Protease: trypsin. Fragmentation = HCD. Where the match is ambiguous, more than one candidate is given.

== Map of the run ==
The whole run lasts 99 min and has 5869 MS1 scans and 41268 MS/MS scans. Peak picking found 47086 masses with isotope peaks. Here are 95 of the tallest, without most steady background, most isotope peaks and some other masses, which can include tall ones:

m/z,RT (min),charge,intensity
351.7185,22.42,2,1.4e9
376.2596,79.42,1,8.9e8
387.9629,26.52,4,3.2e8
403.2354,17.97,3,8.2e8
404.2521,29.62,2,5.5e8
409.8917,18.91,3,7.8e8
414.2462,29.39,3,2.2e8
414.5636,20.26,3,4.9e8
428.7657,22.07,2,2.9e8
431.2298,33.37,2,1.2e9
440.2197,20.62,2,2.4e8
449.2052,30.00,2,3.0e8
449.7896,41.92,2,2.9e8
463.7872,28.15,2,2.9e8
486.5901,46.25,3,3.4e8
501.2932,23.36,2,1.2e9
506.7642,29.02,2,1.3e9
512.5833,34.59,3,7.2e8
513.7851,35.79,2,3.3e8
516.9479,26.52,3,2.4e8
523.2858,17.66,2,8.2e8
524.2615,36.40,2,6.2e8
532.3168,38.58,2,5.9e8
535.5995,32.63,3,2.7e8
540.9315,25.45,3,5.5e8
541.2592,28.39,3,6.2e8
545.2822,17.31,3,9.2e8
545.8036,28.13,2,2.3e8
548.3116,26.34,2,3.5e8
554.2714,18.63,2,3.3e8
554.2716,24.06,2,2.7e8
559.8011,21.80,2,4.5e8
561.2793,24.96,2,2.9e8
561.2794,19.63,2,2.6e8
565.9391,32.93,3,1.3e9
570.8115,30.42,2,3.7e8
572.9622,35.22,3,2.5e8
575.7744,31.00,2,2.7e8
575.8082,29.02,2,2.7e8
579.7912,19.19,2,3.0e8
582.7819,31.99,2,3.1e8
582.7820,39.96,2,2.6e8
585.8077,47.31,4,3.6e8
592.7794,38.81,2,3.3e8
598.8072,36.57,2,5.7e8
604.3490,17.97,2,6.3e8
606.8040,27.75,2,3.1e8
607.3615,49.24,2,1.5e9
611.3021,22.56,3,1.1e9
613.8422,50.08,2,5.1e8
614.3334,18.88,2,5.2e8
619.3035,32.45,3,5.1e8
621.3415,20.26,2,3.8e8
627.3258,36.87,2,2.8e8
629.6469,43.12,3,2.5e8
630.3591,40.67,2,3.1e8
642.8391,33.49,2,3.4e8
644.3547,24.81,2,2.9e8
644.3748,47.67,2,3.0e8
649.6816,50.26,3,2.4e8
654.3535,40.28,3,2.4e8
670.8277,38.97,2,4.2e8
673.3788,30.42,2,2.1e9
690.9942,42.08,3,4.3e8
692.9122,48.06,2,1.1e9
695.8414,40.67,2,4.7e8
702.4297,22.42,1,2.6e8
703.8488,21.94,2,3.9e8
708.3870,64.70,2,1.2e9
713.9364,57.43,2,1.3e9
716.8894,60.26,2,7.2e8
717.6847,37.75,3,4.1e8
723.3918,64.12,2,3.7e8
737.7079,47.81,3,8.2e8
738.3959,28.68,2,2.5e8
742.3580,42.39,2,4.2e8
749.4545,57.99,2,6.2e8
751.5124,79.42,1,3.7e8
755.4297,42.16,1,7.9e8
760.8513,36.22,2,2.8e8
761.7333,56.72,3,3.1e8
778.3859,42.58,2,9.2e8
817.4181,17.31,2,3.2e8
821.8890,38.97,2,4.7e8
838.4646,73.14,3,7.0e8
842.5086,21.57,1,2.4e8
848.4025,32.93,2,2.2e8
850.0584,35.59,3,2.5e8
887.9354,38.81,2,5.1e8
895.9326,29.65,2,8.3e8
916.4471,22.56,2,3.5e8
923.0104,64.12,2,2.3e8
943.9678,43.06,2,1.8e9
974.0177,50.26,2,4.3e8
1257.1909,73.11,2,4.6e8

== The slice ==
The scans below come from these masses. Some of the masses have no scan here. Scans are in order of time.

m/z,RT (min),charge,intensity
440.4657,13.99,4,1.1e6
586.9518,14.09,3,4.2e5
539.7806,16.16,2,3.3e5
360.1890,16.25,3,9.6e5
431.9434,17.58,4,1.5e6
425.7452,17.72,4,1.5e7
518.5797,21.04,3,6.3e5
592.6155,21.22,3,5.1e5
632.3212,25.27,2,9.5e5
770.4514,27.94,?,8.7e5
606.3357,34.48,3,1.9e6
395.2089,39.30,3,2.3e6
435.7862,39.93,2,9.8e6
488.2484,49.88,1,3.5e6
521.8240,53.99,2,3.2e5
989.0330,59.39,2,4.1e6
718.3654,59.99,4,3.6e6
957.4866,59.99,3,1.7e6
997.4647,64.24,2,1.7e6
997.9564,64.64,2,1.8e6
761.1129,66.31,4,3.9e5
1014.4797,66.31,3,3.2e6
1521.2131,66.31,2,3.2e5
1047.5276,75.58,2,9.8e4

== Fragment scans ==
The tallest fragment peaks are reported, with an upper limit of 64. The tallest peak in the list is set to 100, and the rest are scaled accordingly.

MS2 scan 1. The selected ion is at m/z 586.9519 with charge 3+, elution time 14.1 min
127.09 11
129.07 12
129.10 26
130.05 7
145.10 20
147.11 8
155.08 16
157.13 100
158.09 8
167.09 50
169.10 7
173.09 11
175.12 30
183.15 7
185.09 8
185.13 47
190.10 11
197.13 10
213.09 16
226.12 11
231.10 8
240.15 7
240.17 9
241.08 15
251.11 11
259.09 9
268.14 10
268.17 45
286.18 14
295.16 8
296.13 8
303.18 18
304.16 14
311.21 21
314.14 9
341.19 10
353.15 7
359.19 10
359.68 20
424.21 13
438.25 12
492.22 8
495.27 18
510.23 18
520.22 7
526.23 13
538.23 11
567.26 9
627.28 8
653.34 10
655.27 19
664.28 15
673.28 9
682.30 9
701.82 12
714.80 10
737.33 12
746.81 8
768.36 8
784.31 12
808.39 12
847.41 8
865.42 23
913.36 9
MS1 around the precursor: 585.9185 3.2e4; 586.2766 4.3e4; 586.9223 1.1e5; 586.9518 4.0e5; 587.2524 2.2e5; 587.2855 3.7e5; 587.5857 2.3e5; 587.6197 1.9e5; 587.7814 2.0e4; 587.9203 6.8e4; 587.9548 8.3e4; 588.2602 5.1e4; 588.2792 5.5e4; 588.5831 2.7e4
Peptide: ALTAPDTSHPN[+0.9840]GTPNHK
ID confidence: 99%
Ions assigned:
127.09 11 unknown
129.07 12 unknown
129.10 26 y1-18
130.05 7 unknown
145.10 20 unknown
147.11 8 y1
155.08 16 unknown
157.13 100 a2
158.09 8 unknown
167.09 50 unknown
169.10 7 unknown
173.09 11 unknown
175.12 30 unknown
183.15 7 unknown
185.09 8 unknown
185.13 47 b2
190.10 11 unknown
197.13 10 unknown
213.09 16 unknown
226.12 11 unknown
231.10 8 unknown
240.15 7 unknown
240.17 9 unknown
241.08 15 unknown
251.11 11 unknown
259.09 9 unknown
268.14 10 unknown
268.17 45 b3-18
286.18 14 b3
295.16 8 unknown
296.13 8 unknown
303.18 18 unknown
304.16 14 unknown
311.21 21 unknown
314.14 9 internal-PDT
341.19 10 unknown
353.15 7 unknown
359.19 10 unknown
359.68 20 unknown
424.21 13 y8-18^2+
438.25 12 unknown
492.22 8 unknown
495.27 18 y4
510.23 18 unknown
520.22 7 unknown
526.23 13 unknown
538.23 11 unknown
567.26 9 unknown
627.28 8 unknown
653.34 10 y6
655.27 19 unknown
664.28 15 unknown
673.28 9 unknown
682.30 9 unknown
701.82 12 y13^2+
714.80 10 unknown
737.33 12 unknown
746.81 8 unknown
768.36 8 y7
784.31 12 unknown
808.39 12 unknown
847.41 8 y8-18
865.42 23 y8
913.36 9 unknown

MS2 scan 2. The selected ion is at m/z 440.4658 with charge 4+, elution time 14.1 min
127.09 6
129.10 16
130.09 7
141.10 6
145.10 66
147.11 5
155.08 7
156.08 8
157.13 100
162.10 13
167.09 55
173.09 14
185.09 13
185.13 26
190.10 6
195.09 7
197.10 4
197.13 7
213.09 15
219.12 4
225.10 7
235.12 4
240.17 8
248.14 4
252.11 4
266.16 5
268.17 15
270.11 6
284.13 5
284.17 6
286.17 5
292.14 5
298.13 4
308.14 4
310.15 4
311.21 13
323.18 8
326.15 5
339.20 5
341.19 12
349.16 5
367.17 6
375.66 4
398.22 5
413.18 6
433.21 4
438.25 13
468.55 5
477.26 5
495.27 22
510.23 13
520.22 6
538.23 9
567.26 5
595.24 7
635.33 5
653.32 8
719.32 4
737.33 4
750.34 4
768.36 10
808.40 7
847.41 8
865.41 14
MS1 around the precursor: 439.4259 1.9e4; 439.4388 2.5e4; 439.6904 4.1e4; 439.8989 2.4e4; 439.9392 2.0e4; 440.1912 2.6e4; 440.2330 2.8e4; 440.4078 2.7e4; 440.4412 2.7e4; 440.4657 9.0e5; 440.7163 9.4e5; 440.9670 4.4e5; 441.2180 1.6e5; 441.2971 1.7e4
The same neutral mass as scan 1, in a different charge state and at about the same time. Recurring here: that scan's b2, b3, y1, y4, y7 and y8.
Peptide: ALTAPDTSHPN[+0.9840]GTPNHK
ID confidence: 99%
Ions assigned:
127.09 6 unknown
129.10 16 y1-18
130.09 7 y1-17
141.10 6 unknown
145.10 66 unknown
147.11 5 y1
155.08 7 unknown
156.08 8 unknown
157.13 100 a2
162.10 13 unknown
167.09 55 unknown
173.09 14 unknown
185.09 13 unknown
185.13 26 b2
190.10 6 unknown
195.09 7 unknown
197.10 4 unknown
197.13 7 unknown
213.09 15 unknown
219.12 4 unknown
225.10 7 unknown
235.12 4 unknown
240.17 8 unknown
248.14 4 y4^2+
252.11 4 unknown
266.16 5 y2-18
268.17 15 b3-18
270.11 6 internal-PN[+0.9840]G
284.13 5 unknown
284.17 6 y2
286.17 5 b3
292.14 5 unknown
298.13 4 unknown
308.14 4 internal-TSH-18
310.15 4 unknown
311.21 13 unknown
323.18 8 unknown
326.15 5 internal-TSH
339.20 5 b4-18
341.19 12 unknown
349.16 5 internal-PNH
367.17 6 unknown
375.66 4 unknown
398.22 5 y3
413.18 6 unknown
433.21 4 y8^2+
438.25 13 unknown
468.55 5 unknown
477.26 5 y4-18
495.27 22 y4
510.23 13 unknown
520.22 6 unknown
538.23 9 internal-PDTSH
567.26 5 unknown
595.24 7 unknown
635.33 5 y6-18
653.32 8 unknown
719.32 4 unknown
737.33 4 unknown
750.34 4 unknown
768.36 10 y7
808.40 7 unknown
847.41 8 y8-18
865.41 14 y8

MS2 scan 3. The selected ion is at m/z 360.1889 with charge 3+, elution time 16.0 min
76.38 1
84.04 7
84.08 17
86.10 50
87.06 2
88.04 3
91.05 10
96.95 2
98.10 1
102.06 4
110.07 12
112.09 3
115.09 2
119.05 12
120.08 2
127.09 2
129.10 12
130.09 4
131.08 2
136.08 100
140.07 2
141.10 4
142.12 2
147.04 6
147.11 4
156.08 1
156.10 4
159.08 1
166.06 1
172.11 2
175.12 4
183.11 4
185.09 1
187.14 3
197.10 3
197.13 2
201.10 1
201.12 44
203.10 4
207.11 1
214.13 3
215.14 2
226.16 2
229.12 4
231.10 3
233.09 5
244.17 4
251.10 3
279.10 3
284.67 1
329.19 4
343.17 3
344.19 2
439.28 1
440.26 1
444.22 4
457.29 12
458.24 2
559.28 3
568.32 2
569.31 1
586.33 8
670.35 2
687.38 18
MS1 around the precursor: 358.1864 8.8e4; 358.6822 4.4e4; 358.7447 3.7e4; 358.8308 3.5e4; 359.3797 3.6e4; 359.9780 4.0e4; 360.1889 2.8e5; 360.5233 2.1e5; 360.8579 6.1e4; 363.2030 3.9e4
Peptide: YDITEGRPK
ID confidence: 99%
Ions assigned:
76.38 1 unknown
84.04 7 E-18 immonium
84.08 17 K-17 immonium
86.10 50 L/I immonium
87.06 2 unknown
88.04 3 D immonium
91.05 10 unknown
96.95 2 unknown
98.10 1 unknown
102.06 4 E immonium
110.07 12 unknown
112.09 3 R-17 immonium
115.09 2 unknown
119.05 12 unknown
120.08 2 unknown
127.09 2 unknown
129.10 12 y1-18
130.09 4 y1-17
131.08 2 unknown
136.08 100 Y immonium
140.07 2 unknown
141.10 4 unknown
142.12 2 unknown
147.04 6 unknown
147.11 4 y1
156.08 1 unknown
156.10 4 unknown
159.08 1 unknown
166.06 1 unknown
172.11 2 unknown
175.12 4 unknown
183.11 4 unknown
185.09 1 unknown
187.14 3 internal-IT-28
197.10 3 unknown
197.13 2 internal-IT-18
201.10 1 unknown
201.12 44 internal-DI-28
203.10 4 internal-TE-28
207.11 1 unknown
214.13 3 internal-GR
215.14 2 internal-IT
226.16 2 y2-18
229.12 4 internal-DI
231.10 3 internal-TE
233.09 5 unknown
244.17 4 y2
251.10 3 a2
279.10 3 b2
284.67 1 y5-18^2+
329.19 4 unknown
343.17 3 internal-EGR
344.19 2 y6^2+
439.28 1 y4-18
440.26 1 y4-17
444.22 4 internal-TEGR
457.29 12 y4
458.24 2 unknown
559.28 3 unknown
568.32 2 y5-18
569.31 1 y5-17
586.33 8 y5
670.35 2 y6-17
687.38 18 y6

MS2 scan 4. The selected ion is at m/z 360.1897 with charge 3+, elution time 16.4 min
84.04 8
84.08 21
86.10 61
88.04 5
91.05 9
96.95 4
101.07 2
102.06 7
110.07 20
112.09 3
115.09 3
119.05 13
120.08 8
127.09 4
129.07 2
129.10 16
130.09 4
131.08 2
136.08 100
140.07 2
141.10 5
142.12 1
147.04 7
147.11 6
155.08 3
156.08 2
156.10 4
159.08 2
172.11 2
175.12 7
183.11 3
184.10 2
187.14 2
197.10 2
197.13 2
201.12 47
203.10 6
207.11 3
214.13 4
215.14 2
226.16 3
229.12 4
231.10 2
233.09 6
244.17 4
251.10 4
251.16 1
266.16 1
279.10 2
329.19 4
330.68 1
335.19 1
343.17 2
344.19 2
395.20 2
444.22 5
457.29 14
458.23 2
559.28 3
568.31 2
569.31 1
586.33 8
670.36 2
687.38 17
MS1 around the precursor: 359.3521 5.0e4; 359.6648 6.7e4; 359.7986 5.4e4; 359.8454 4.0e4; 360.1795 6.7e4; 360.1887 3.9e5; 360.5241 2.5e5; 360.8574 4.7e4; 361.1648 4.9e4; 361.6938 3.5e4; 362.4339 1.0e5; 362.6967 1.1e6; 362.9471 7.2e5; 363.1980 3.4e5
Same precursor as scan 3 and at about the same time. Recurring here: that scan's b2, y1, y2, y4, y5, y6 and y6^2+.
Peptide: YDITEGRPK
ID confidence: 95%
Ions assigned:
84.04 8 E-18 immonium
84.08 21 K-17 immonium
86.10 61 L/I immonium
88.04 5 D immonium
91.05 9 unknown
96.95 4 unknown
101.07 2 unknown
102.06 7 E immonium
110.07 20 unknown
112.09 3 R-17 immonium
115.09 3 unknown
119.05 13 unknown
120.08 8 unknown
127.09 4 unknown
129.07 2 unknown
129.10 16 y1-18
130.09 4 y1-17
131.08 2 unknown
136.08 100 Y immonium
140.07 2 unknown
141.10 5 unknown
142.12 1 unknown
147.04 7 unknown
147.11 6 y1
155.08 3 unknown
156.08 2 unknown
156.10 4 unknown
159.08 2 unknown
172.11 2 unknown
175.12 7 unknown
183.11 3 unknown
184.10 2 unknown
187.14 2 internal-IT-28
197.10 2 unknown
197.13 2 internal-IT-18
201.12 47 internal-DI-28
203.10 6 internal-TE-28
207.11 3 unknown
214.13 4 internal-GR
215.14 2 internal-IT
226.16 3 y2-18
229.12 4 internal-DI
231.10 2 internal-TE
233.09 6 unknown
244.17 4 y2
251.10 4 a2
251.16 1 unknown
266.16 1 unknown
279.10 2 b2
329.19 4 unknown
330.68 1 unknown
335.19 1 y6-18^2+
343.17 2 internal-EGR
344.19 2 y6^2+
395.20 2 unknown
444.22 5 internal-TEGR
457.29 14 y4
458.23 2 unknown
559.28 3 unknown
568.31 2 y5-18
569.31 1 y5-17
586.33 8 y5
670.36 2 y6-17
687.38 17 y6

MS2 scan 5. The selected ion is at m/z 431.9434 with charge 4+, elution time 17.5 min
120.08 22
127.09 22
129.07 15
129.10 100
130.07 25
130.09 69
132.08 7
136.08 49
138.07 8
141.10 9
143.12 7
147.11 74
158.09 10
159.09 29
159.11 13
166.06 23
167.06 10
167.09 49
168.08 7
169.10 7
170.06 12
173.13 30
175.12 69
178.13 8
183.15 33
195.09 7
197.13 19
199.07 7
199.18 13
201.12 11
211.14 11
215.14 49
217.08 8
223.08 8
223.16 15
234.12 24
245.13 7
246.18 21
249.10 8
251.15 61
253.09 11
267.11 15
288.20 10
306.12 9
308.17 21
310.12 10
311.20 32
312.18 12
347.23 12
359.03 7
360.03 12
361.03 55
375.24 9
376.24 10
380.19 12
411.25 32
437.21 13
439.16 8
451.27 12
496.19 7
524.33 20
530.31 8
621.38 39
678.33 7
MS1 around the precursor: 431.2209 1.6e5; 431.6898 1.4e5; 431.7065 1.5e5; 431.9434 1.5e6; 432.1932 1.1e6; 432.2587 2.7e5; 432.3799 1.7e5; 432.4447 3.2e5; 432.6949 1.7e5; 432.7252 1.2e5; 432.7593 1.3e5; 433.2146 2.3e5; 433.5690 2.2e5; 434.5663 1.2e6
Peptide: LHEGDDWH[+57.0215]DTDTVK
ID confidence: 25%
Close rivals: LHEGDD[+57.0215]WHDTDTVK 5%
Ions assigned (best match):
120.08 22 unknown
127.09 22 unknown
129.07 15 unknown
129.10 100 y1-18
130.07 25 unknown
130.09 69 y1-17
132.08 7 unknown
136.08 49 unknown
138.07 8 unknown
141.10 9 unknown
143.12 7 unknown
147.11 74 y1
158.09 10 unknown
159.09 29 W immonium
159.11 13 unknown
166.06 23 unknown
167.06 10 unknown
167.09 49 unknown
168.08 7 unknown
169.10 7 unknown
170.06 12 unknown
173.13 30 unknown
175.12 69 unknown
178.13 8 unknown
183.15 33 unknown
195.09 7 unknown
197.13 19 unknown
199.07 7 unknown
199.18 13 unknown
201.12 11 unknown
211.14 11 unknown
215.14 49 unknown
217.08 8 unknown
223.08 8 unknown
223.16 15 a2
234.12 24 unknown
245.13 7 unknown
246.18 21 y2
249.10 8 unknown
251.15 61 b2
253.09 11 unknown
267.11 15 unknown
288.20 10 unknown
306.12 9 unknown
308.17 21 unknown
310.12 10 unknown
311.20 32 unknown
312.18 12 unknown
347.23 12 y3
359.03 7 unknown
360.03 12 unknown
361.03 55 unknown
375.24 9 unknown
376.24 10 unknown
380.19 12 b3
411.25 32 unknown
437.21 13 b4
439.16 8 unknown
451.27 12 unknown
496.19 7 internal-DWH[+57.0215]
524.33 20 unknown
530.31 8 unknown
621.38 39 unknown
678.33 7 y6

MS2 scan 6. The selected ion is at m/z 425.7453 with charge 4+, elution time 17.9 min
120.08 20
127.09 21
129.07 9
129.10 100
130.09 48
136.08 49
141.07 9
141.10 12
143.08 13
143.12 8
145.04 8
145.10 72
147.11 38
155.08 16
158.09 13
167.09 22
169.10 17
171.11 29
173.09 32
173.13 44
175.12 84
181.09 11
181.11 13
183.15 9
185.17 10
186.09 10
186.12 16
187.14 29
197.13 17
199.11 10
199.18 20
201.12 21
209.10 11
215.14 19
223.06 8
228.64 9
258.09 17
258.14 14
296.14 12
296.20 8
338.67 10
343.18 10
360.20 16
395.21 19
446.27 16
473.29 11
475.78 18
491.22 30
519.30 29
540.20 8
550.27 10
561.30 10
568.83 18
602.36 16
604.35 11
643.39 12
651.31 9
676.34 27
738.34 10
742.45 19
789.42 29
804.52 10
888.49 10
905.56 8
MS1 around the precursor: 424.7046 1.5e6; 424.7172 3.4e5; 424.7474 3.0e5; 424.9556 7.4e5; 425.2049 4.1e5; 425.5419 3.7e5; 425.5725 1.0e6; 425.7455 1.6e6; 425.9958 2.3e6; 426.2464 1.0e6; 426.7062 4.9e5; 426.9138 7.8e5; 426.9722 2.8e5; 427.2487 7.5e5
Peptide: PTAGPLRPIVHGQTQK
ID confidence: 25%
Ions assigned:
120.08 20 unknown
127.09 21 unknown
129.07 9 unknown
129.10 100 y1-18
130.09 48 y1-17
136.08 49 unknown
141.07 9 unknown
141.10 12 unknown
143.08 13 unknown
143.12 8 unknown
145.04 8 unknown
145.10 72 unknown
147.11 38 y1
155.08 16 unknown
158.09 13 unknown
167.09 22 unknown
169.10 17 unknown
171.11 29 a2
173.09 32 unknown
173.13 44 unknown
175.12 84 unknown
181.09 11 b2-18
181.11 13 unknown
183.15 9 unknown
185.17 10 unknown
186.09 10 unknown
186.12 16 unknown
187.14 29 unknown
197.13 17 unknown
199.11 10 b2
199.18 20 unknown
201.12 21 unknown
209.10 11 unknown
215.14 19 unknown
223.06 8 unknown
228.64 9 unknown
258.09 17 unknown
258.14 14 y2-17
296.14 12 unknown
296.20 8 unknown
338.67 10 unknown
343.18 10 unknown
360.20 16 unknown
395.21 19 unknown
446.27 16 unknown
473.29 11 unknown
475.78 18 unknown
491.22 30 unknown
519.30 29 b6-18
540.20 8 unknown
550.27 10 unknown
561.30 10 y5
568.83 18 unknown
602.36 16 unknown
604.35 11 unknown
643.39 12 unknown
651.31 9 unknown
676.34 27 unknown
738.34 10 unknown
742.45 19 unknown
789.42 29 unknown
804.52 10 unknown
888.49 10 unknown
905.56 8 unknown

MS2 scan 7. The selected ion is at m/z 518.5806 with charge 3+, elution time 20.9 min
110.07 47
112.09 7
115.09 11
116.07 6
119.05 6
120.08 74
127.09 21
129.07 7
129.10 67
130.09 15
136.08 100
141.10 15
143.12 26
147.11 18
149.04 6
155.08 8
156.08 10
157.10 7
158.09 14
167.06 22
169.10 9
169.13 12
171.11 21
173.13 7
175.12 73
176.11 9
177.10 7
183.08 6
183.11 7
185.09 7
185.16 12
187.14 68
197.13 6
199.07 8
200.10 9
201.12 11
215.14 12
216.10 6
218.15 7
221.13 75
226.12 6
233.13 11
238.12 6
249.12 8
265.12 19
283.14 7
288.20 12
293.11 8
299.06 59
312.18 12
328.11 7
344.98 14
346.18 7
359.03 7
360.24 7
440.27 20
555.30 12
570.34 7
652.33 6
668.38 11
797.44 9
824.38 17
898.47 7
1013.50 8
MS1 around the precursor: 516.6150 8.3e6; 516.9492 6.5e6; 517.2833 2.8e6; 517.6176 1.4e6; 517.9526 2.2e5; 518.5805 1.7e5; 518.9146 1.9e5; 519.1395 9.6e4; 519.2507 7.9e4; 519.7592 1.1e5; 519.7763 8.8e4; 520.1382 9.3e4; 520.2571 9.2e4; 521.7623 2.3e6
Peptide: TFYEDTELDKHR
ID confidence: 99%
Ions assigned:
110.07 47 H immonium
112.09 7 R-17 immonium
115.09 11 unknown
116.07 6 unknown
119.05 6 unknown
120.08 74 F immonium
127.09 21 unknown
129.07 7 unknown
129.10 67 unknown
130.09 15 unknown
136.08 100 Y immonium
141.10 15 unknown
143.12 26 unknown
147.11 18 unknown
149.04 6 unknown
155.08 8 unknown
156.08 10 unknown
157.10 7 unknown
158.09 14 y1-17
167.06 22 unknown
169.10 9 unknown
169.13 12 unknown
171.11 21 unknown
173.13 7 unknown
175.12 73 y1
176.11 9 unknown
177.10 7 unknown
183.08 6 unknown
183.11 7 unknown
185.09 7 unknown
185.16 12 unknown
187.14 68 unknown
197.13 6 unknown
199.07 8 unknown
200.10 9 unknown
201.12 11 unknown
215.14 12 unknown
216.10 6 unknown
218.15 7 unknown
221.13 75 a2
226.12 6 unknown
233.13 11 unknown
238.12 6 unknown
249.12 8 b2
265.12 19 internal-YE-28
283.14 7 unknown
288.20 12 unknown
293.11 8 internal-YE
299.06 59 unknown
312.18 12 y2
328.11 7 unknown
344.98 14 unknown
346.18 7 unknown
359.03 7 unknown
360.24 7 unknown
440.27 20 y3
555.30 12 y4
570.34 7 unknown
652.33 6 unknown
668.38 11 y5
797.44 9 unknown
824.38 17 unknown
898.47 7 y7
1013.50 8 y8

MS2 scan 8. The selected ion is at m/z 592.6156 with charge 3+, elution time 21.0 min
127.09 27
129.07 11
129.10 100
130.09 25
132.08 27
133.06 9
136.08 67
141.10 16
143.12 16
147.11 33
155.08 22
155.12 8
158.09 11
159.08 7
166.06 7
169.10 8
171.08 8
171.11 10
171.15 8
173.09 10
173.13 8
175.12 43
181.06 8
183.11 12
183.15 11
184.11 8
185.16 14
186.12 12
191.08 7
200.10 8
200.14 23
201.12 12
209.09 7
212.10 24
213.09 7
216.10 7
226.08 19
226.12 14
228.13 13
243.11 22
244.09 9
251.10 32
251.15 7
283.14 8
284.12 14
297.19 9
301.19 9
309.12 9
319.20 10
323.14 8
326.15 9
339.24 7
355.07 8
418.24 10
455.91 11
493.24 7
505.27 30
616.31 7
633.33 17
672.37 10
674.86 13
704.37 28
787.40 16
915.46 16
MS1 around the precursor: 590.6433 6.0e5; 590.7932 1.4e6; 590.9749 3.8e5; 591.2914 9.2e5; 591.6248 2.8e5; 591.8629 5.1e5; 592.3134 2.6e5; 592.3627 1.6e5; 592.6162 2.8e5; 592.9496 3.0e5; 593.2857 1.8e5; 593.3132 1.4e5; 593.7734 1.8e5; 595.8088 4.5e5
Peptide: NQTEPGGLGAM[+15.9949]AQSAATR
ID confidence: 90%
Ions assigned:
127.09 27 unknown
129.07 11 unknown
129.10 100 unknown
130.09 25 unknown
132.08 27 unknown
133.06 9 unknown
136.08 67 unknown
141.10 16 unknown
143.12 16 unknown
147.11 33 unknown
155.08 22 unknown
155.12 8 unknown
158.09 11 y1-17
159.08 7 unknown
166.06 7 unknown
169.10 8 unknown
171.08 8 unknown
171.11 10 unknown
171.15 8 unknown
173.09 10 unknown
173.13 8 unknown
175.12 43 y1
181.06 8 unknown
183.11 12 unknown
183.15 11 unknown
184.11 8 unknown
185.16 14 unknown
186.12 12 unknown
191.08 7 unknown
200.10 8 unknown
200.14 23 unknown
201.12 12 unknown
209.09 7 unknown
212.10 24 unknown
213.09 7 unknown
216.10 7 unknown
226.08 19 b2-17
226.12 14 unknown
228.13 13 unknown
243.11 22 b2
244.09 9 unknown
251.10 32 unknown
251.15 7 unknown
283.14 8 unknown
284.12 14 unknown
297.19 9 unknown
301.19 9 unknown
309.12 9 unknown
319.20 10 unknown
323.14 8 unknown
326.15 9 b3-18
339.24 7 unknown
355.07 8 unknown
418.24 10 y4
455.91 11 unknown
493.24 7 unknown
505.27 30 y5
616.31 7 y6-17
633.33 17 y6
672.37 10 unknown
674.86 13 unknown
704.37 28 y7
787.40 16 y8-64
915.46 16 y10-64

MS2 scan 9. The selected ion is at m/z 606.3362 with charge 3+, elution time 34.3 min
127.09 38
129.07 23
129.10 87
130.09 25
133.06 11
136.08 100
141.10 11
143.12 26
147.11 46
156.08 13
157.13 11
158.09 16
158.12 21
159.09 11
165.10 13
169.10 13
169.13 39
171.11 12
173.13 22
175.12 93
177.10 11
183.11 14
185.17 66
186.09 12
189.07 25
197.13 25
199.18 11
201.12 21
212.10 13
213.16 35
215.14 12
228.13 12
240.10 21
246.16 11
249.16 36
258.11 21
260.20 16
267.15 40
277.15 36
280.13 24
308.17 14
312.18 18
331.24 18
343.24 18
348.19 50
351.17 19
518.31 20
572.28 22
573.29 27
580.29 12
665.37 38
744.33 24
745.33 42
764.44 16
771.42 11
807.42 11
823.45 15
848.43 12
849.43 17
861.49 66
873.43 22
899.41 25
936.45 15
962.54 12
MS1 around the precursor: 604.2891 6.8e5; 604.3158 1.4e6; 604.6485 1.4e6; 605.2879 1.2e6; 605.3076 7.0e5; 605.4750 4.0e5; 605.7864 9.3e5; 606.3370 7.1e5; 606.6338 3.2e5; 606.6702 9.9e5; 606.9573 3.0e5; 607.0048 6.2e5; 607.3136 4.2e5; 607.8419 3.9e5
Peptide: VLEQLSGQTPVFSK[+57.0215]AR
ID confidence: 75%
Ions assigned:
127.09 38 unknown
129.07 23 unknown
129.10 87 unknown
130.09 25 unknown
133.06 11 unknown
136.08 100 unknown
141.10 11 unknown
143.12 26 unknown
147.11 46 unknown
156.08 13 unknown
157.13 11 unknown
158.09 16 y1-17
158.12 21 unknown
159.09 11 unknown
165.10 13 unknown
169.10 13 unknown
169.13 39 unknown
171.11 12 unknown
173.13 22 unknown
175.12 93 y1
177.10 11 unknown
183.11 14 unknown
185.17 66 a2
186.09 12 unknown
189.07 25 unknown
197.13 25 unknown
199.18 11 unknown
201.12 21 unknown
212.10 13 unknown
213.16 35 b2
215.14 12 unknown
228.13 12 unknown
240.10 21 unknown
246.16 11 y2
249.16 36 unknown
258.11 21 unknown
260.20 16 unknown
267.15 40 unknown
277.15 36 unknown
280.13 24 unknown
308.17 14 unknown
312.18 18 unknown
331.24 18 unknown
343.24 18 unknown
348.19 50 unknown
351.17 19 unknown
518.31 20 y4
572.28 22 unknown
573.29 27 unknown
580.29 12 unknown
665.37 38 y5
744.33 24 unknown
745.33 42 unknown
764.44 16 y6
771.42 11 unknown
807.42 11 unknown
823.45 15 unknown
848.43 12 unknown
849.43 17 unknown
861.49 66 y7
873.43 22 unknown
899.41 25 unknown
936.45 15 unknown
962.54 12 y8

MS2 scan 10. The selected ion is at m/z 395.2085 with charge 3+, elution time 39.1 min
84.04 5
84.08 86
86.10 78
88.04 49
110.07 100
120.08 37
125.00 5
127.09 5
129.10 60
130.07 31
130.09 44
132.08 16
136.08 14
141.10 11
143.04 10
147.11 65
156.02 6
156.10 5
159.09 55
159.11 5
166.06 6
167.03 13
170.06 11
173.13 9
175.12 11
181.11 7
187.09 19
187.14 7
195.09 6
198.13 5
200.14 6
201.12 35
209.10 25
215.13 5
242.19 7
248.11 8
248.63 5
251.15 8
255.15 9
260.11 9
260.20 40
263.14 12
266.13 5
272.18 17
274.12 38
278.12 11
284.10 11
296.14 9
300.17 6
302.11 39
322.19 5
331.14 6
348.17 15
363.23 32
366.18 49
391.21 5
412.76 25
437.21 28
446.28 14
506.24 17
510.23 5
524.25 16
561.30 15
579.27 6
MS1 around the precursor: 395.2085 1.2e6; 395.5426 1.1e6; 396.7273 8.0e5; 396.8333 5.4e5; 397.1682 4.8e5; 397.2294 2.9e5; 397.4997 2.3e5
Peptide: DIHASVDWLK
ID confidence: 99%
Ions assigned:
84.04 5 unknown
84.08 86 K-17 immonium
86.10 78 L/I immonium
88.04 49 a1
110.07 100 H immonium
120.08 37 unknown
125.00 5 unknown
127.09 5 unknown
129.10 60 y1-18
130.07 31 unknown
130.09 44 y1-17
132.08 16 unknown
136.08 14 unknown
141.10 11 unknown
143.04 10 unknown
147.11 65 y1
156.02 6 unknown
156.10 5 unknown
159.09 55 W immonium
159.11 5 unknown
166.06 6 unknown
167.03 13 unknown
170.06 11 unknown
173.13 9 unknown
175.12 11 unknown
181.11 7 internal-HA-28
187.09 19 unknown
187.14 7 unknown
195.09 6 unknown
198.13 5 unknown
200.14 6 unknown
201.12 35 a2
209.10 25 internal-HA
215.13 5 y3-17^2+
242.19 7 y2-18
248.11 8 unknown
248.63 5 unknown
251.15 8 internal-IH
255.15 9 unknown
260.11 9 unknown
260.20 40 y2
263.14 12 unknown
266.13 5 unknown
272.18 17 internal-WL-28
274.12 38 internal-DW-28
278.12 11 internal-HAS-18
284.10 11 unknown
296.14 9 internal-HAS
300.17 6 internal-WL
302.11 39 internal-DW
322.19 5 internal-IHA
331.14 6 unknown
348.17 15 b3-18
363.23 32 unknown
366.18 49 b3
391.21 5 unknown
412.76 25 unknown
437.21 28 b4
446.28 14 y3
506.24 17 b5-18
510.23 5 unknown
524.25 16 b5
561.30 15 y4
579.27 6 unknown

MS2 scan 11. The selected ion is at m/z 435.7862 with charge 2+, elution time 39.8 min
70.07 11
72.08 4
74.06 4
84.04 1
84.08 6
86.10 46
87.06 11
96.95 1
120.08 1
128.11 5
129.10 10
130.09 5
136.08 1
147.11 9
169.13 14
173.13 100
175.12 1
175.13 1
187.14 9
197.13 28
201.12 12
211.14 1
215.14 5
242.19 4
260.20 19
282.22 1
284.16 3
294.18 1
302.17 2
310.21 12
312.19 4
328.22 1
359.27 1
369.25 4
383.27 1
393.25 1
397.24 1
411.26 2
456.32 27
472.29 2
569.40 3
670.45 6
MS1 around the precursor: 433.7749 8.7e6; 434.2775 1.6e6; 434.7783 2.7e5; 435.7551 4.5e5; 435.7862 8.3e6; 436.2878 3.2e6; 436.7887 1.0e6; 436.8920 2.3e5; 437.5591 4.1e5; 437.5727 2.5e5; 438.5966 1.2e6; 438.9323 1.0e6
Peptide: SLTLPVLK
ID confidence: 99%
Ions assigned:
70.07 11 P immonium
72.08 4 V immonium
74.06 4 T immonium
84.04 1 unknown
84.08 6 K-17 immonium
86.10 46 L/I immonium
87.06 11 unknown
96.95 1 unknown
120.08 1 unknown
128.11 5 unknown
129.10 10 y1-18
130.09 5 y1-17
136.08 1 unknown
147.11 9 y1
169.13 14 internal-PV-28
173.13 100 a2
175.12 1 unknown
175.13 1 unknown
187.14 9 internal-LT-28
197.13 28 internal-PV
201.12 12 b2
211.14 1 internal-LP
215.14 5 internal-LT
242.19 4 y2-18
260.20 19 y2
282.22 1 unknown
284.16 3 b3-18
294.18 1 internal-TLP-18
302.17 2 b3
310.21 12 internal-LPV
312.19 4 internal-TLP
328.22 1 internal-LTL
359.27 1 y3
369.25 4 unknown
383.27 1 y7-18^2+
393.25 1 unknown
397.24 1 b4-18
411.26 2 internal-TLPV
456.32 27 y4
472.29 2 unknown
569.40 3 y5
670.45 6 y6

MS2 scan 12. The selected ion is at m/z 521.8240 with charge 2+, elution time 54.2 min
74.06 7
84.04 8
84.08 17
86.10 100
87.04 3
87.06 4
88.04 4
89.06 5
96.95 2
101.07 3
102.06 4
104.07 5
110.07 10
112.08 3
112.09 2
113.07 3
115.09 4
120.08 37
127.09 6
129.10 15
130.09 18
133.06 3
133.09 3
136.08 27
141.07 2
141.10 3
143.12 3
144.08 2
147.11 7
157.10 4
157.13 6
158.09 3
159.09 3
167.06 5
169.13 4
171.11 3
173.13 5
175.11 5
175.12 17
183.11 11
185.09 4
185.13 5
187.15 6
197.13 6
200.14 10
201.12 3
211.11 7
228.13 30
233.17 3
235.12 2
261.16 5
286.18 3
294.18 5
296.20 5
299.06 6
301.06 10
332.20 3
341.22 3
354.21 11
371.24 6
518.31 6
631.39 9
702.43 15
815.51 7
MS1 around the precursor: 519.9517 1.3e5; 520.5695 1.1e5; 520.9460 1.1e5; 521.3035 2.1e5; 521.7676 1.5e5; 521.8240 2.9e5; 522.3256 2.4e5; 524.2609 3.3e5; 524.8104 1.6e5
Peptide: LNIALFPVR
ID confidence: 50%
Close rivals: LNLALFPVR 50%
Ions assigned (best match):
74.06 7 unknown
84.04 8 unknown
84.08 17 unknown
86.10 100 L/I immonium
87.04 3 unknown
87.06 4 N immonium
88.04 4 unknown
89.06 5 unknown
96.95 2 unknown
101.07 3 unknown
102.06 4 unknown
104.07 5 unknown
110.07 10 unknown
112.08 3 unknown
112.09 2 R-17 immonium
113.07 3 unknown
115.09 4 unknown
120.08 37 F immonium
127.09 6 unknown
129.10 15 unknown
130.09 18 unknown
133.06 3 unknown
133.09 3 unknown
136.08 27 unknown
141.07 2 unknown
141.10 3 unknown
143.12 3 unknown
144.08 2 unknown
147.11 7 unknown
157.10 4 unknown
157.13 6 internal-IA-28
158.09 3 y1-17
159.09 3 unknown
167.06 5 unknown
169.13 4 internal-PV-28
171.11 3 unknown
173.13 5 unknown
175.11 5 unknown
175.12 17 y1
183.11 11 unknown
185.09 4 unknown
185.13 5 internal-IA
187.15 6 unknown
197.13 6 internal-PV
200.14 10 a2
201.12 3 unknown
211.11 7 b2-17
228.13 30 b2
233.17 3 internal-LF-28
235.12 2 unknown
261.16 5 internal-LF
286.18 3 unknown
294.18 5 unknown
296.20 5 unknown
299.06 6 unknown
301.06 10 unknown
332.20 3 internal-ALF
341.22 3 b3
354.21 11 y3-17
371.24 6 y3
518.31 6 y4
631.39 9 y5
702.43 15 y6
815.51 7 y7

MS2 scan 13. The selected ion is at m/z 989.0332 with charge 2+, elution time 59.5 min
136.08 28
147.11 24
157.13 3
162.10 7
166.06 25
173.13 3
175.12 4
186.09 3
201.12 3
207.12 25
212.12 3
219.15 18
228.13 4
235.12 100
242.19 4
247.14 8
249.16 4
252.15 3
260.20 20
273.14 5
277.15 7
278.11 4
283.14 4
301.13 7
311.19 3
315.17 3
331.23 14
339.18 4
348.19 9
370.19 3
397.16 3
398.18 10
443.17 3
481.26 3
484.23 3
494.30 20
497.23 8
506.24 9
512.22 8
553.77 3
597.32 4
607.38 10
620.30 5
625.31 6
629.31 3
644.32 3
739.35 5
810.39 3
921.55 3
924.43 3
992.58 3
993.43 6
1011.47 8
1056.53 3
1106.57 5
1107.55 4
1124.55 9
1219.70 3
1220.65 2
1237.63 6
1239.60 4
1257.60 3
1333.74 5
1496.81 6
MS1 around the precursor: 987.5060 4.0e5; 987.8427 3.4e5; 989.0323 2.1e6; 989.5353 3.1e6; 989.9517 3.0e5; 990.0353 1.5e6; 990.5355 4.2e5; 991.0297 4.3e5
Peptide: FVPHYNLNANSIIYALK
ID confidence: 50%
Close rivals: FVPHYNLNANSILYALK 50%
Ions assigned (best match):
136.08 28 Y immonium
147.11 24 y1
157.13 3 unknown
162.10 7 unknown
166.06 25 unknown
173.13 3 unknown
175.12 4 unknown
186.09 3 unknown
201.12 3 unknown
207.12 25 unknown
212.12 3 unknown
219.15 18 a2
228.13 4 unknown
235.12 100 unknown
242.19 4 y2-18
247.14 8 b2
249.16 4 unknown
252.15 3 unknown
260.20 20 y2
273.14 5 unknown
277.15 7 unknown
278.11 4 unknown
283.14 4 unknown
301.13 7 unknown
311.19 3 unknown
315.17 3 internal-NSI
331.23 14 y3
339.18 4 unknown
348.19 9 internal-IYA
370.19 3 unknown
397.16 3 unknown
398.18 10 internal-PHY
443.17 3 unknown
481.26 3 b4
484.23 3 unknown
494.30 20 y4
497.23 8 unknown
506.24 9 unknown
512.22 8 internal-PHYN
553.77 3 unknown
597.32 4 unknown
607.38 10 y5
620.30 5 b11-18^2+
625.31 6 internal-PHYNL
629.31 3 b11^2+
644.32 3 b5
739.35 5 internal-PHYNLN
810.39 3 unknown
921.55 3 unknown
924.43 3 unknown
992.58 3 y9
993.43 6 unknown
1011.47 8 unknown
1056.53 3 b9
1106.57 5 unknown
1107.55 4 unknown
1124.55 9 unknown
1219.70 3 y11
1220.65 2 unknown
1237.63 6 unknown
1239.60 4 b11-18
1257.60 3 b11
1333.74 5 y12
1496.81 6 y13

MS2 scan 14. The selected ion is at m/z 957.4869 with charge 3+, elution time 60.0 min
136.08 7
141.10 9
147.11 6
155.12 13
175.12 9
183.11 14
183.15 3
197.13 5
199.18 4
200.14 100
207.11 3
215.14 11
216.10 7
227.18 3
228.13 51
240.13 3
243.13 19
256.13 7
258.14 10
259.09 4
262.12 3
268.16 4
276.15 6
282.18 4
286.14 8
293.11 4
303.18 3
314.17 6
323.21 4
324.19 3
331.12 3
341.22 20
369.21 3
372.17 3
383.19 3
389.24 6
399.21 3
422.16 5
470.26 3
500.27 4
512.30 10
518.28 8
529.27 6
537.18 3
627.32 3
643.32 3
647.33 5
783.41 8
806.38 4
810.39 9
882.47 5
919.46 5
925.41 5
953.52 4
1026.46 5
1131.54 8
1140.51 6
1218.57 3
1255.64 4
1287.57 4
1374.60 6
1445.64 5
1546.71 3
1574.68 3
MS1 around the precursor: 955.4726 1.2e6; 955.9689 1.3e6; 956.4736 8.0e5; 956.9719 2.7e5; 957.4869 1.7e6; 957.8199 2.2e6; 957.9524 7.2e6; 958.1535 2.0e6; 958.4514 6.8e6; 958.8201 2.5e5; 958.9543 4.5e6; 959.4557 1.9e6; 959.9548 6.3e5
Peptide: GDLLSASYYHAINPLSNTAVGVDISHR
ID confidence: 90%
Ions assigned:
136.08 7 Y immonium
141.10 9 unknown
147.11 6 unknown
155.12 13 unknown
175.12 9 y1
183.11 14 unknown
183.15 3 unknown
197.13 5 unknown
199.18 4 unknown
200.14 100 unknown
207.11 3 unknown
215.14 11 unknown
216.10 7 unknown
227.18 3 unknown
228.13 51 unknown
240.13 3 unknown
243.13 19 unknown
256.13 7 unknown
258.14 10 a3
259.09 4 unknown
262.12 3 unknown
268.16 4 unknown
276.15 6 unknown
282.18 4 unknown
286.14 8 b3
293.11 4 unknown
303.18 3 unknown
314.17 6 unknown
323.21 4 unknown
324.19 3 unknown
331.12 3 unknown
341.22 20 unknown
369.21 3 unknown
372.17 3 unknown
383.19 3 unknown
389.24 6 unknown
399.21 3 y3
422.16 5 unknown
470.26 3 unknown
500.27 4 unknown
512.30 10 y4
518.28 8 unknown
529.27 6 unknown
537.18 3 unknown
627.32 3 y5
643.32 3 unknown
647.33 5 unknown
783.41 8 y7
806.38 4 unknown
810.39 9 unknown
882.47 5 y8
919.46 5 unknown
925.41 5 unknown
953.52 4 y9
1026.46 5 unknown
1131.54 8 unknown
1140.51 6 unknown
1218.57 3 unknown
1255.64 4 y12
1287.57 4 unknown
1374.60 6 unknown
1445.64 5 unknown
1546.71 3 unknown
1574.68 3 unknown
Another precursor seems to contribute: NILEASFNTDYEEIEK (2+, m/z 957.95): 147.11 y1; 228.13 b2; 276.15 y2; 341.22 b3; 389.24 y3; 470.26 b4; 518.28 y4; 647.33 y5; 810.39 y6; 925.41 y7; 1026.46 y8; 1140.51 y9; 1287.57 y10; 1374.60 y11; 1445.64 y12; 1574.68 y13

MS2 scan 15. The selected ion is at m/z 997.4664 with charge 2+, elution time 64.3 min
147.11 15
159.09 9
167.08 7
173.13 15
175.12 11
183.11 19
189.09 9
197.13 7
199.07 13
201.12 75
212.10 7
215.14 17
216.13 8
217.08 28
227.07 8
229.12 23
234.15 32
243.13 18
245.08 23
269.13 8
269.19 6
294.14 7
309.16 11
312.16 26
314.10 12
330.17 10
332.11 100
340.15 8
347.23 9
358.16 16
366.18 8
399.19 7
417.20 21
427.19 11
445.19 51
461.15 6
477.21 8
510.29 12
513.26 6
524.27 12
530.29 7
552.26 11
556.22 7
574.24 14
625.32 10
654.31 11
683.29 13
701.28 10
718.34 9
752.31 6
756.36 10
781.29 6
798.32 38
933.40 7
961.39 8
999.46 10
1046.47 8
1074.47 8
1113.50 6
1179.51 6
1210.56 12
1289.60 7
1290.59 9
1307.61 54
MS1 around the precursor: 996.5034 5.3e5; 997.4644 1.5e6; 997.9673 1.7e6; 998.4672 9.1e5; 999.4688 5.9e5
Peptide: ISEDIEPPNGWMDYLSK
ID confidence: 95%
Close rivals: ISEDEIPPNGWMDYLSK 5%
Ions assigned (best match):
147.11 15 y1
159.09 9 W immonium
167.08 7 unknown
173.13 15 a2
175.12 11 unknown
183.11 19 b2-18
189.09 9 internal-SE-28
197.13 7 unknown
199.07 13 internal-SE-18
201.12 75 b2
212.10 7 internal-PN
215.14 17 internal-IE-28
216.13 8 y2-18
217.08 28 internal-SE
227.07 8 internal-ED-18
229.12 23 internal-DI
234.15 32 y2
243.13 18 internal-IE
245.08 23 internal-ED
269.13 8 internal-PNG
269.19 6 unknown
294.14 7 unknown
309.16 11 internal-PPN
312.16 26 b3-18
314.10 12 internal-SED-18
330.17 10 b3
332.11 100 internal-SED
340.15 8 internal-EDI-18
347.23 9 y3
358.16 16 internal-EDI
366.18 8 internal-PPNG
399.19 7 unknown
417.20 21 a4
427.19 11 b4-18
445.19 51 b4
461.15 6 unknown
477.21 8 unknown
510.29 12 y4
513.26 6 unknown
524.27 12 unknown
530.29 7 unknown
552.26 11 internal-PPNGW
556.22 7 unknown
574.24 14 unknown
625.32 10 y5
654.31 11 y11^2+
683.29 13 internal-PPNGWM
701.28 10 internal-PNGWMD
718.34 9 unknown
752.31 6 unknown
756.36 10 y6
781.29 6 unknown
798.32 38 unknown
933.40 7 unknown
961.39 8 unknown
999.46 10 y8
1046.47 8 unknown
1074.47 8 unknown
1113.50 6 y9
1179.51 6 unknown
1210.56 12 y10
1289.60 7 y11-18
1290.59 9 y11-17
1307.61 54 y11

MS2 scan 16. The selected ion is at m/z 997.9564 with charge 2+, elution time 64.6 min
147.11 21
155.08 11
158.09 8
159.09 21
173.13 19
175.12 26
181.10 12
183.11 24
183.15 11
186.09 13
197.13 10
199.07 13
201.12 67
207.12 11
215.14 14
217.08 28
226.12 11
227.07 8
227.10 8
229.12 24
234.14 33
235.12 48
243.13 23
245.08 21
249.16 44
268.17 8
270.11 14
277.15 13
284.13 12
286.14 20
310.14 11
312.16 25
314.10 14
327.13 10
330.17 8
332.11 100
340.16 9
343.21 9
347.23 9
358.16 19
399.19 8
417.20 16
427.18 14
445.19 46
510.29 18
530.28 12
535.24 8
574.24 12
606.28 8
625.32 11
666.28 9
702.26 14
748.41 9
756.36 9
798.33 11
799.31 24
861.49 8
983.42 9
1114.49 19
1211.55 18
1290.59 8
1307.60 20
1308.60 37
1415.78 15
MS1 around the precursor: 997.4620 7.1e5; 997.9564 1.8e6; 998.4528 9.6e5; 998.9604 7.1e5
Compared with scan 15, this peptide measures about 0.98 Da heavier. Recurring here: scan 15's b3, b4, y1, y2, y3, y4, y5 and y6. Shifted by that mass: that scan's y9 to 1114.49, y10 to 1211.55, y11 to 1308.60.
Peptide: ISEDIEPPN[+0.9840]GWMDYLSK
ID confidence: 90%
Ions assigned:
147.11 21 y1
155.08 11 unknown
158.09 8 unknown
159.09 21 W immonium
173.13 19 a2
175.12 26 unknown
181.10 12 unknown
183.11 24 b2-18
183.15 11 unknown
186.09 13 unknown
197.13 10 unknown
199.07 13 unknown
201.12 67 b2
207.12 11 unknown
215.14 14 unknown
217.08 28 unknown
226.12 11 unknown
227.07 8 unknown
227.10 8 unknown
229.12 24 unknown
234.14 33 y2
235.12 48 unknown
243.13 23 unknown
245.08 21 unknown
249.16 44 unknown
268.17 8 unknown
270.11 14 internal-PN[+0.9840]G
277.15 13 unknown
284.13 12 unknown
286.14 20 unknown
310.14 11 internal-PPN[+0.9840]
312.16 25 b3-18
314.10 14 internal-SED-18
327.13 10 unknown
330.17 8 b3
332.11 100 internal-SED
340.16 9 unknown
343.21 9 unknown
347.23 9 y3
358.16 19 internal-EDI
399.19 8 unknown
417.20 16 a4
427.18 14 b4-18
445.19 46 b4
510.29 18 y4
530.28 12 unknown
535.24 8 unknown
574.24 12 unknown
606.28 8 y10^2+
625.32 11 y5
666.28 9 unknown
702.26 14 internal-PN[+0.9840]GWMD
748.41 9 unknown
756.36 9 y6
798.33 11 unknown
799.31 24 unknown
861.49 8 unknown
983.42 9 unknown
1114.49 19 y9
1211.55 18 y10
1290.59 8 y11-18
1307.60 20 unknown
1308.60 37 y11
1415.78 15 unknown

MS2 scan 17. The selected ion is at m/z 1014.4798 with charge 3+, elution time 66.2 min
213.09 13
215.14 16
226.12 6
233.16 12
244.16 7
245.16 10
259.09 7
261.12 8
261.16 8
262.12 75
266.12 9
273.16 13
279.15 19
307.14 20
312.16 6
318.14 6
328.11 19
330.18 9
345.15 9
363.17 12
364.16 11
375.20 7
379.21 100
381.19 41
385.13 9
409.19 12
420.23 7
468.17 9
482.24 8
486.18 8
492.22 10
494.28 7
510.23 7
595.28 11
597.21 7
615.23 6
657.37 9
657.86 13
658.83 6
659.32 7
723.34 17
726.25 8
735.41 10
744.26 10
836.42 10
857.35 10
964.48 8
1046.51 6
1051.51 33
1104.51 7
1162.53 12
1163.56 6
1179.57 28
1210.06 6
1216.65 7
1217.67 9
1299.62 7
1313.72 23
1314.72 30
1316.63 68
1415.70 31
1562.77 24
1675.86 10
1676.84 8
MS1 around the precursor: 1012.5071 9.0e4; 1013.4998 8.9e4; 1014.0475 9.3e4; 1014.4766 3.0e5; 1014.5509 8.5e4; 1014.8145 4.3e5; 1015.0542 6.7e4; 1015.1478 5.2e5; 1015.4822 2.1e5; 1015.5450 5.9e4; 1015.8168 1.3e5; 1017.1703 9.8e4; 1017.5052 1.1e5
Peptide: GFGFITPDDGTEELFVHQSQIQTDGFR
ID confidence: 95%
Ions assigned:
213.09 13 internal-PD
215.14 16 internal-IT
226.12 6 unknown
233.16 12 internal-FI-28
244.16 7 unknown
245.16 10 unknown
259.09 7 internal-EE
261.12 8 unknown
261.16 8 internal-FI
262.12 75 b3
266.12 9 internal-HQ
273.16 13 unknown
279.15 19 unknown
307.14 20 unknown
312.16 6 unknown
318.14 6 unknown
328.11 19 internal-PDD
330.18 9 unknown
345.15 9 unknown
363.17 12 unknown
364.16 11 unknown
375.20 7 unknown
379.21 100 y3
381.19 41 a4
385.13 9 internal-PDDG
409.19 12 b4
420.23 7 unknown
468.17 9 unknown
482.24 8 unknown
486.18 8 internal-PDDGT
492.22 10 unknown
494.28 7 unknown
510.23 7 unknown
595.28 11 y5
597.21 7 unknown
615.23 6 internal-PDDGTE
657.37 9 unknown
657.86 13 unknown
658.83 6 unknown
659.32 7 unknown
723.34 17 y6
726.25 8 unknown
735.41 10 unknown
744.26 10 unknown
836.42 10 y7
857.35 10 unknown
964.48 8 y8
1046.51 6 y18^2+
1051.51 33 y9
1104.51 7 unknown
1162.53 12 unknown
1163.56 6 unknown
1179.57 28 y10
1210.06 6 y21^2+
1216.65 7 unknown
1217.67 9 unknown
1299.62 7 y11-17
1313.72 23 unknown
1314.72 30 unknown
1316.63 68 y11
1415.70 31 y12
1562.77 24 y13
1675.86 10 y14
1676.84 8 unknown

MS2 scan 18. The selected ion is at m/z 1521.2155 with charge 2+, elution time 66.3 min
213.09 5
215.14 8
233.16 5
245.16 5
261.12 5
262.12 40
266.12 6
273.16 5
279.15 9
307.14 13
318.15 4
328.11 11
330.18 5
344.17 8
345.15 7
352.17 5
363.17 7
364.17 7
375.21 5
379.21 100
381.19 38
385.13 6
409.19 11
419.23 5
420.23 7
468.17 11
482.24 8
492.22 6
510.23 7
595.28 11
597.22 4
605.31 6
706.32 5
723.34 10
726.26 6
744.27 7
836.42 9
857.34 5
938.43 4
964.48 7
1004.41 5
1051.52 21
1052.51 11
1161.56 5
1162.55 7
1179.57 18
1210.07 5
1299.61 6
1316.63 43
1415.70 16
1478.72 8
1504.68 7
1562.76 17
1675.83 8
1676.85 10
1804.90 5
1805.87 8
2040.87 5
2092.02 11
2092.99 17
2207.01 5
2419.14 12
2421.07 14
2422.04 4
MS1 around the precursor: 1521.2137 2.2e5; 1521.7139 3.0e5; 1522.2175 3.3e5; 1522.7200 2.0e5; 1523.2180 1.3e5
Same neutral mass as scan 17, in a different charge state and at about the same time. Recurring here: scan 17's y8, y9, y10, y11, y12, y13, y14 and y21^2+.
Peptide: GFGFITPDDGTEELFVHQSQIQTDGFR
ID confidence: 95%
Ions assigned:
213.09 5 internal-PD
215.14 8 internal-IT
233.16 5 unknown
245.16 5 unknown
261.12 5 unknown
262.12 40 b3
266.12 6 internal-HQ
273.16 5 unknown
279.15 9 unknown
307.14 13 unknown
318.15 4 unknown
328.11 11 internal-PDD
330.18 5 unknown
344.17 8 unknown
345.15 7 unknown
352.17 5 internal-FGF
363.17 7 unknown
364.17 7 unknown
375.21 5 unknown
379.21 100 y3
381.19 38 a4
385.13 6 internal-PDDG
409.19 11 b4
419.23 5 internal-GFIT
420.23 7 unknown
468.17 11 unknown
482.24 8 unknown
492.22 6 unknown
510.23 7 unknown
595.28 11 y5
597.22 4 unknown
605.31 6 b6-18
706.32 5 y6-17
723.34 10 y6
726.26 6 unknown
744.27 7 unknown
836.42 9 y7
857.34 5 unknown
938.43 4 unknown
964.48 7 y8
1004.41 5 unknown
1051.52 21 y9
1052.51 11 unknown
1161.56 5 y20^2+
1162.55 7 y10-17
1179.57 18 y10
1210.07 5 y21^2+
1299.61 6 y11-17
1316.63 43 y11
1415.70 16 y12
1478.72 8 unknown
1504.68 7 unknown
1562.76 17 y13
1675.83 8 y14
1676.85 10 y14 M+1
1804.90 5 y15
1805.87 8 unknown
2040.87 5 unknown
2092.02 11 y18
2092.99 17 unknown
2207.01 5 y19
2419.14 12 y21
2421.07 14 unknown
2422.04 4 unknown

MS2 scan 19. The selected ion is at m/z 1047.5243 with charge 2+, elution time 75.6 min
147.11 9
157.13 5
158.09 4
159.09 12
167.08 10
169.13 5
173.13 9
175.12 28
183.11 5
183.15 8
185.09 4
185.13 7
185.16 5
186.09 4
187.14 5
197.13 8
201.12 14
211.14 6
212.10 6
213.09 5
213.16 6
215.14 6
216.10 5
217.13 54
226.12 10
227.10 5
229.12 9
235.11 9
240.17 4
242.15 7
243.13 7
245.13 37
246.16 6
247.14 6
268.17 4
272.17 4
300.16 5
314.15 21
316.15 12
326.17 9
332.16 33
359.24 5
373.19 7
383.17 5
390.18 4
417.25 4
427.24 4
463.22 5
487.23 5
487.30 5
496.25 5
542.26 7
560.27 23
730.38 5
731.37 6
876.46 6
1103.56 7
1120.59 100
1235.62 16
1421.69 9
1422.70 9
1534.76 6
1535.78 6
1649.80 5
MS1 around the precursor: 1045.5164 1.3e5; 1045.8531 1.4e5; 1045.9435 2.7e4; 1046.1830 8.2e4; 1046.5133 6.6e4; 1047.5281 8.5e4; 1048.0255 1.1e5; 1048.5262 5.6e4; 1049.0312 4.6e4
Peptide: PFSLDLWDPFQNFQLAR
ID confidence: 99%
Ions assigned:
147.11 9 unknown
157.13 5 internal-LA-28
158.09 4 y1-17
159.09 12 W immonium
167.08 10 unknown
169.13 5 unknown
173.13 9 internal-SL-28
175.12 28 y1
183.11 5 internal-SL-18
183.15 8 unknown
185.09 4 internal-DP-28
185.13 7 internal-LA
185.16 5 unknown
186.09 4 unknown
187.14 5 unknown
197.13 8 unknown
201.12 14 internal-SL
211.14 6 unknown
212.10 6 unknown
213.09 5 internal-DP
213.16 6 unknown
215.14 6 unknown
216.10 5 unknown
217.13 54 a2
226.12 10 unknown
227.10 5 unknown
229.12 9 internal-LD
235.11 9 internal-FS
240.17 4 unknown
242.15 7 internal-QL
243.13 7 unknown
245.13 37 b2
246.16 6 y2
247.14 6 unknown
268.17 4 unknown
272.17 4 unknown
300.16 5 unknown
314.15 21 b3-18
316.15 12 internal-SLD
326.17 9 unknown
332.16 33 b3
359.24 5 y3
373.19 7 internal-PFQ
383.17 5 unknown
390.18 4 internal-FQN
417.25 4 unknown
427.24 4 b4-18
463.22 5 internal-FSLD
487.23 5 internal-PFQN
487.30 5 y4
496.25 5 unknown
542.26 7 b5-18
560.27 23 b5
730.38 5 unknown
731.37 6 y6-17
876.46 6 y7
1103.56 7 y9-17
1120.59 100 y9
1235.62 16 y10
1421.69 9 y11
1422.70 9 y11 M+1
1534.76 6 y12
1535.78 6 y12 M+1
1649.80 5 y13

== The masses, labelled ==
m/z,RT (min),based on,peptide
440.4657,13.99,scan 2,ALTAPDTSHPN[+0.9840]GTPNHK
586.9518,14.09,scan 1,ALTAPDTSHPN[+0.9840]GTPNHK
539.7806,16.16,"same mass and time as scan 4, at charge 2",YDITEGRPK
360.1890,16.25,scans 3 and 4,YDITEGRPK
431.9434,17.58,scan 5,LHEGDDWH[+57.0215]DTDTVK (only a guess)
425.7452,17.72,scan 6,PTAGPLRPIVHGQTQK (only a guess)
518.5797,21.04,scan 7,TFYEDTELDKHR
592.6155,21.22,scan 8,NQTEPGGLGAM[+15.9949]AQSAATR
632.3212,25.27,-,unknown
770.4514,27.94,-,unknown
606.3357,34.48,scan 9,VLEQLSGQTPVFSK[+57.0215]AR (uncertain)
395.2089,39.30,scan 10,DIHASVDWLK
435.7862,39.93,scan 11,SLTLPVLK
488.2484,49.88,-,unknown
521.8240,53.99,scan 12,LNIALFPVR (I or L uncertain)
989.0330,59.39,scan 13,FVPHYNLNANSIIYALK (I or L uncertain)
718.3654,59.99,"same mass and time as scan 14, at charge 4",GDLLSASYYHAINPLSNTAVGVDISHR
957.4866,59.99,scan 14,GDLLSASYYHAINPLSNTAVGVDISHR
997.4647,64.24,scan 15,ISEDIEPPNGWMDYLSK
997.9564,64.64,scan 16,ISEDIEPPN[+0.9840]GWMDYLSK
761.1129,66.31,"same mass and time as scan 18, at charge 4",GFGFITPDDGTEELFVHQSQIQTDGFR
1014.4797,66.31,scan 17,GFGFITPDDGTEELFVHQSQIQTDGFR
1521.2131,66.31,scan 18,GFGFITPDDGTEELFVHQSQIQTDGFR
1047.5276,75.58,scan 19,PFSLDLWDPFQNFQLAR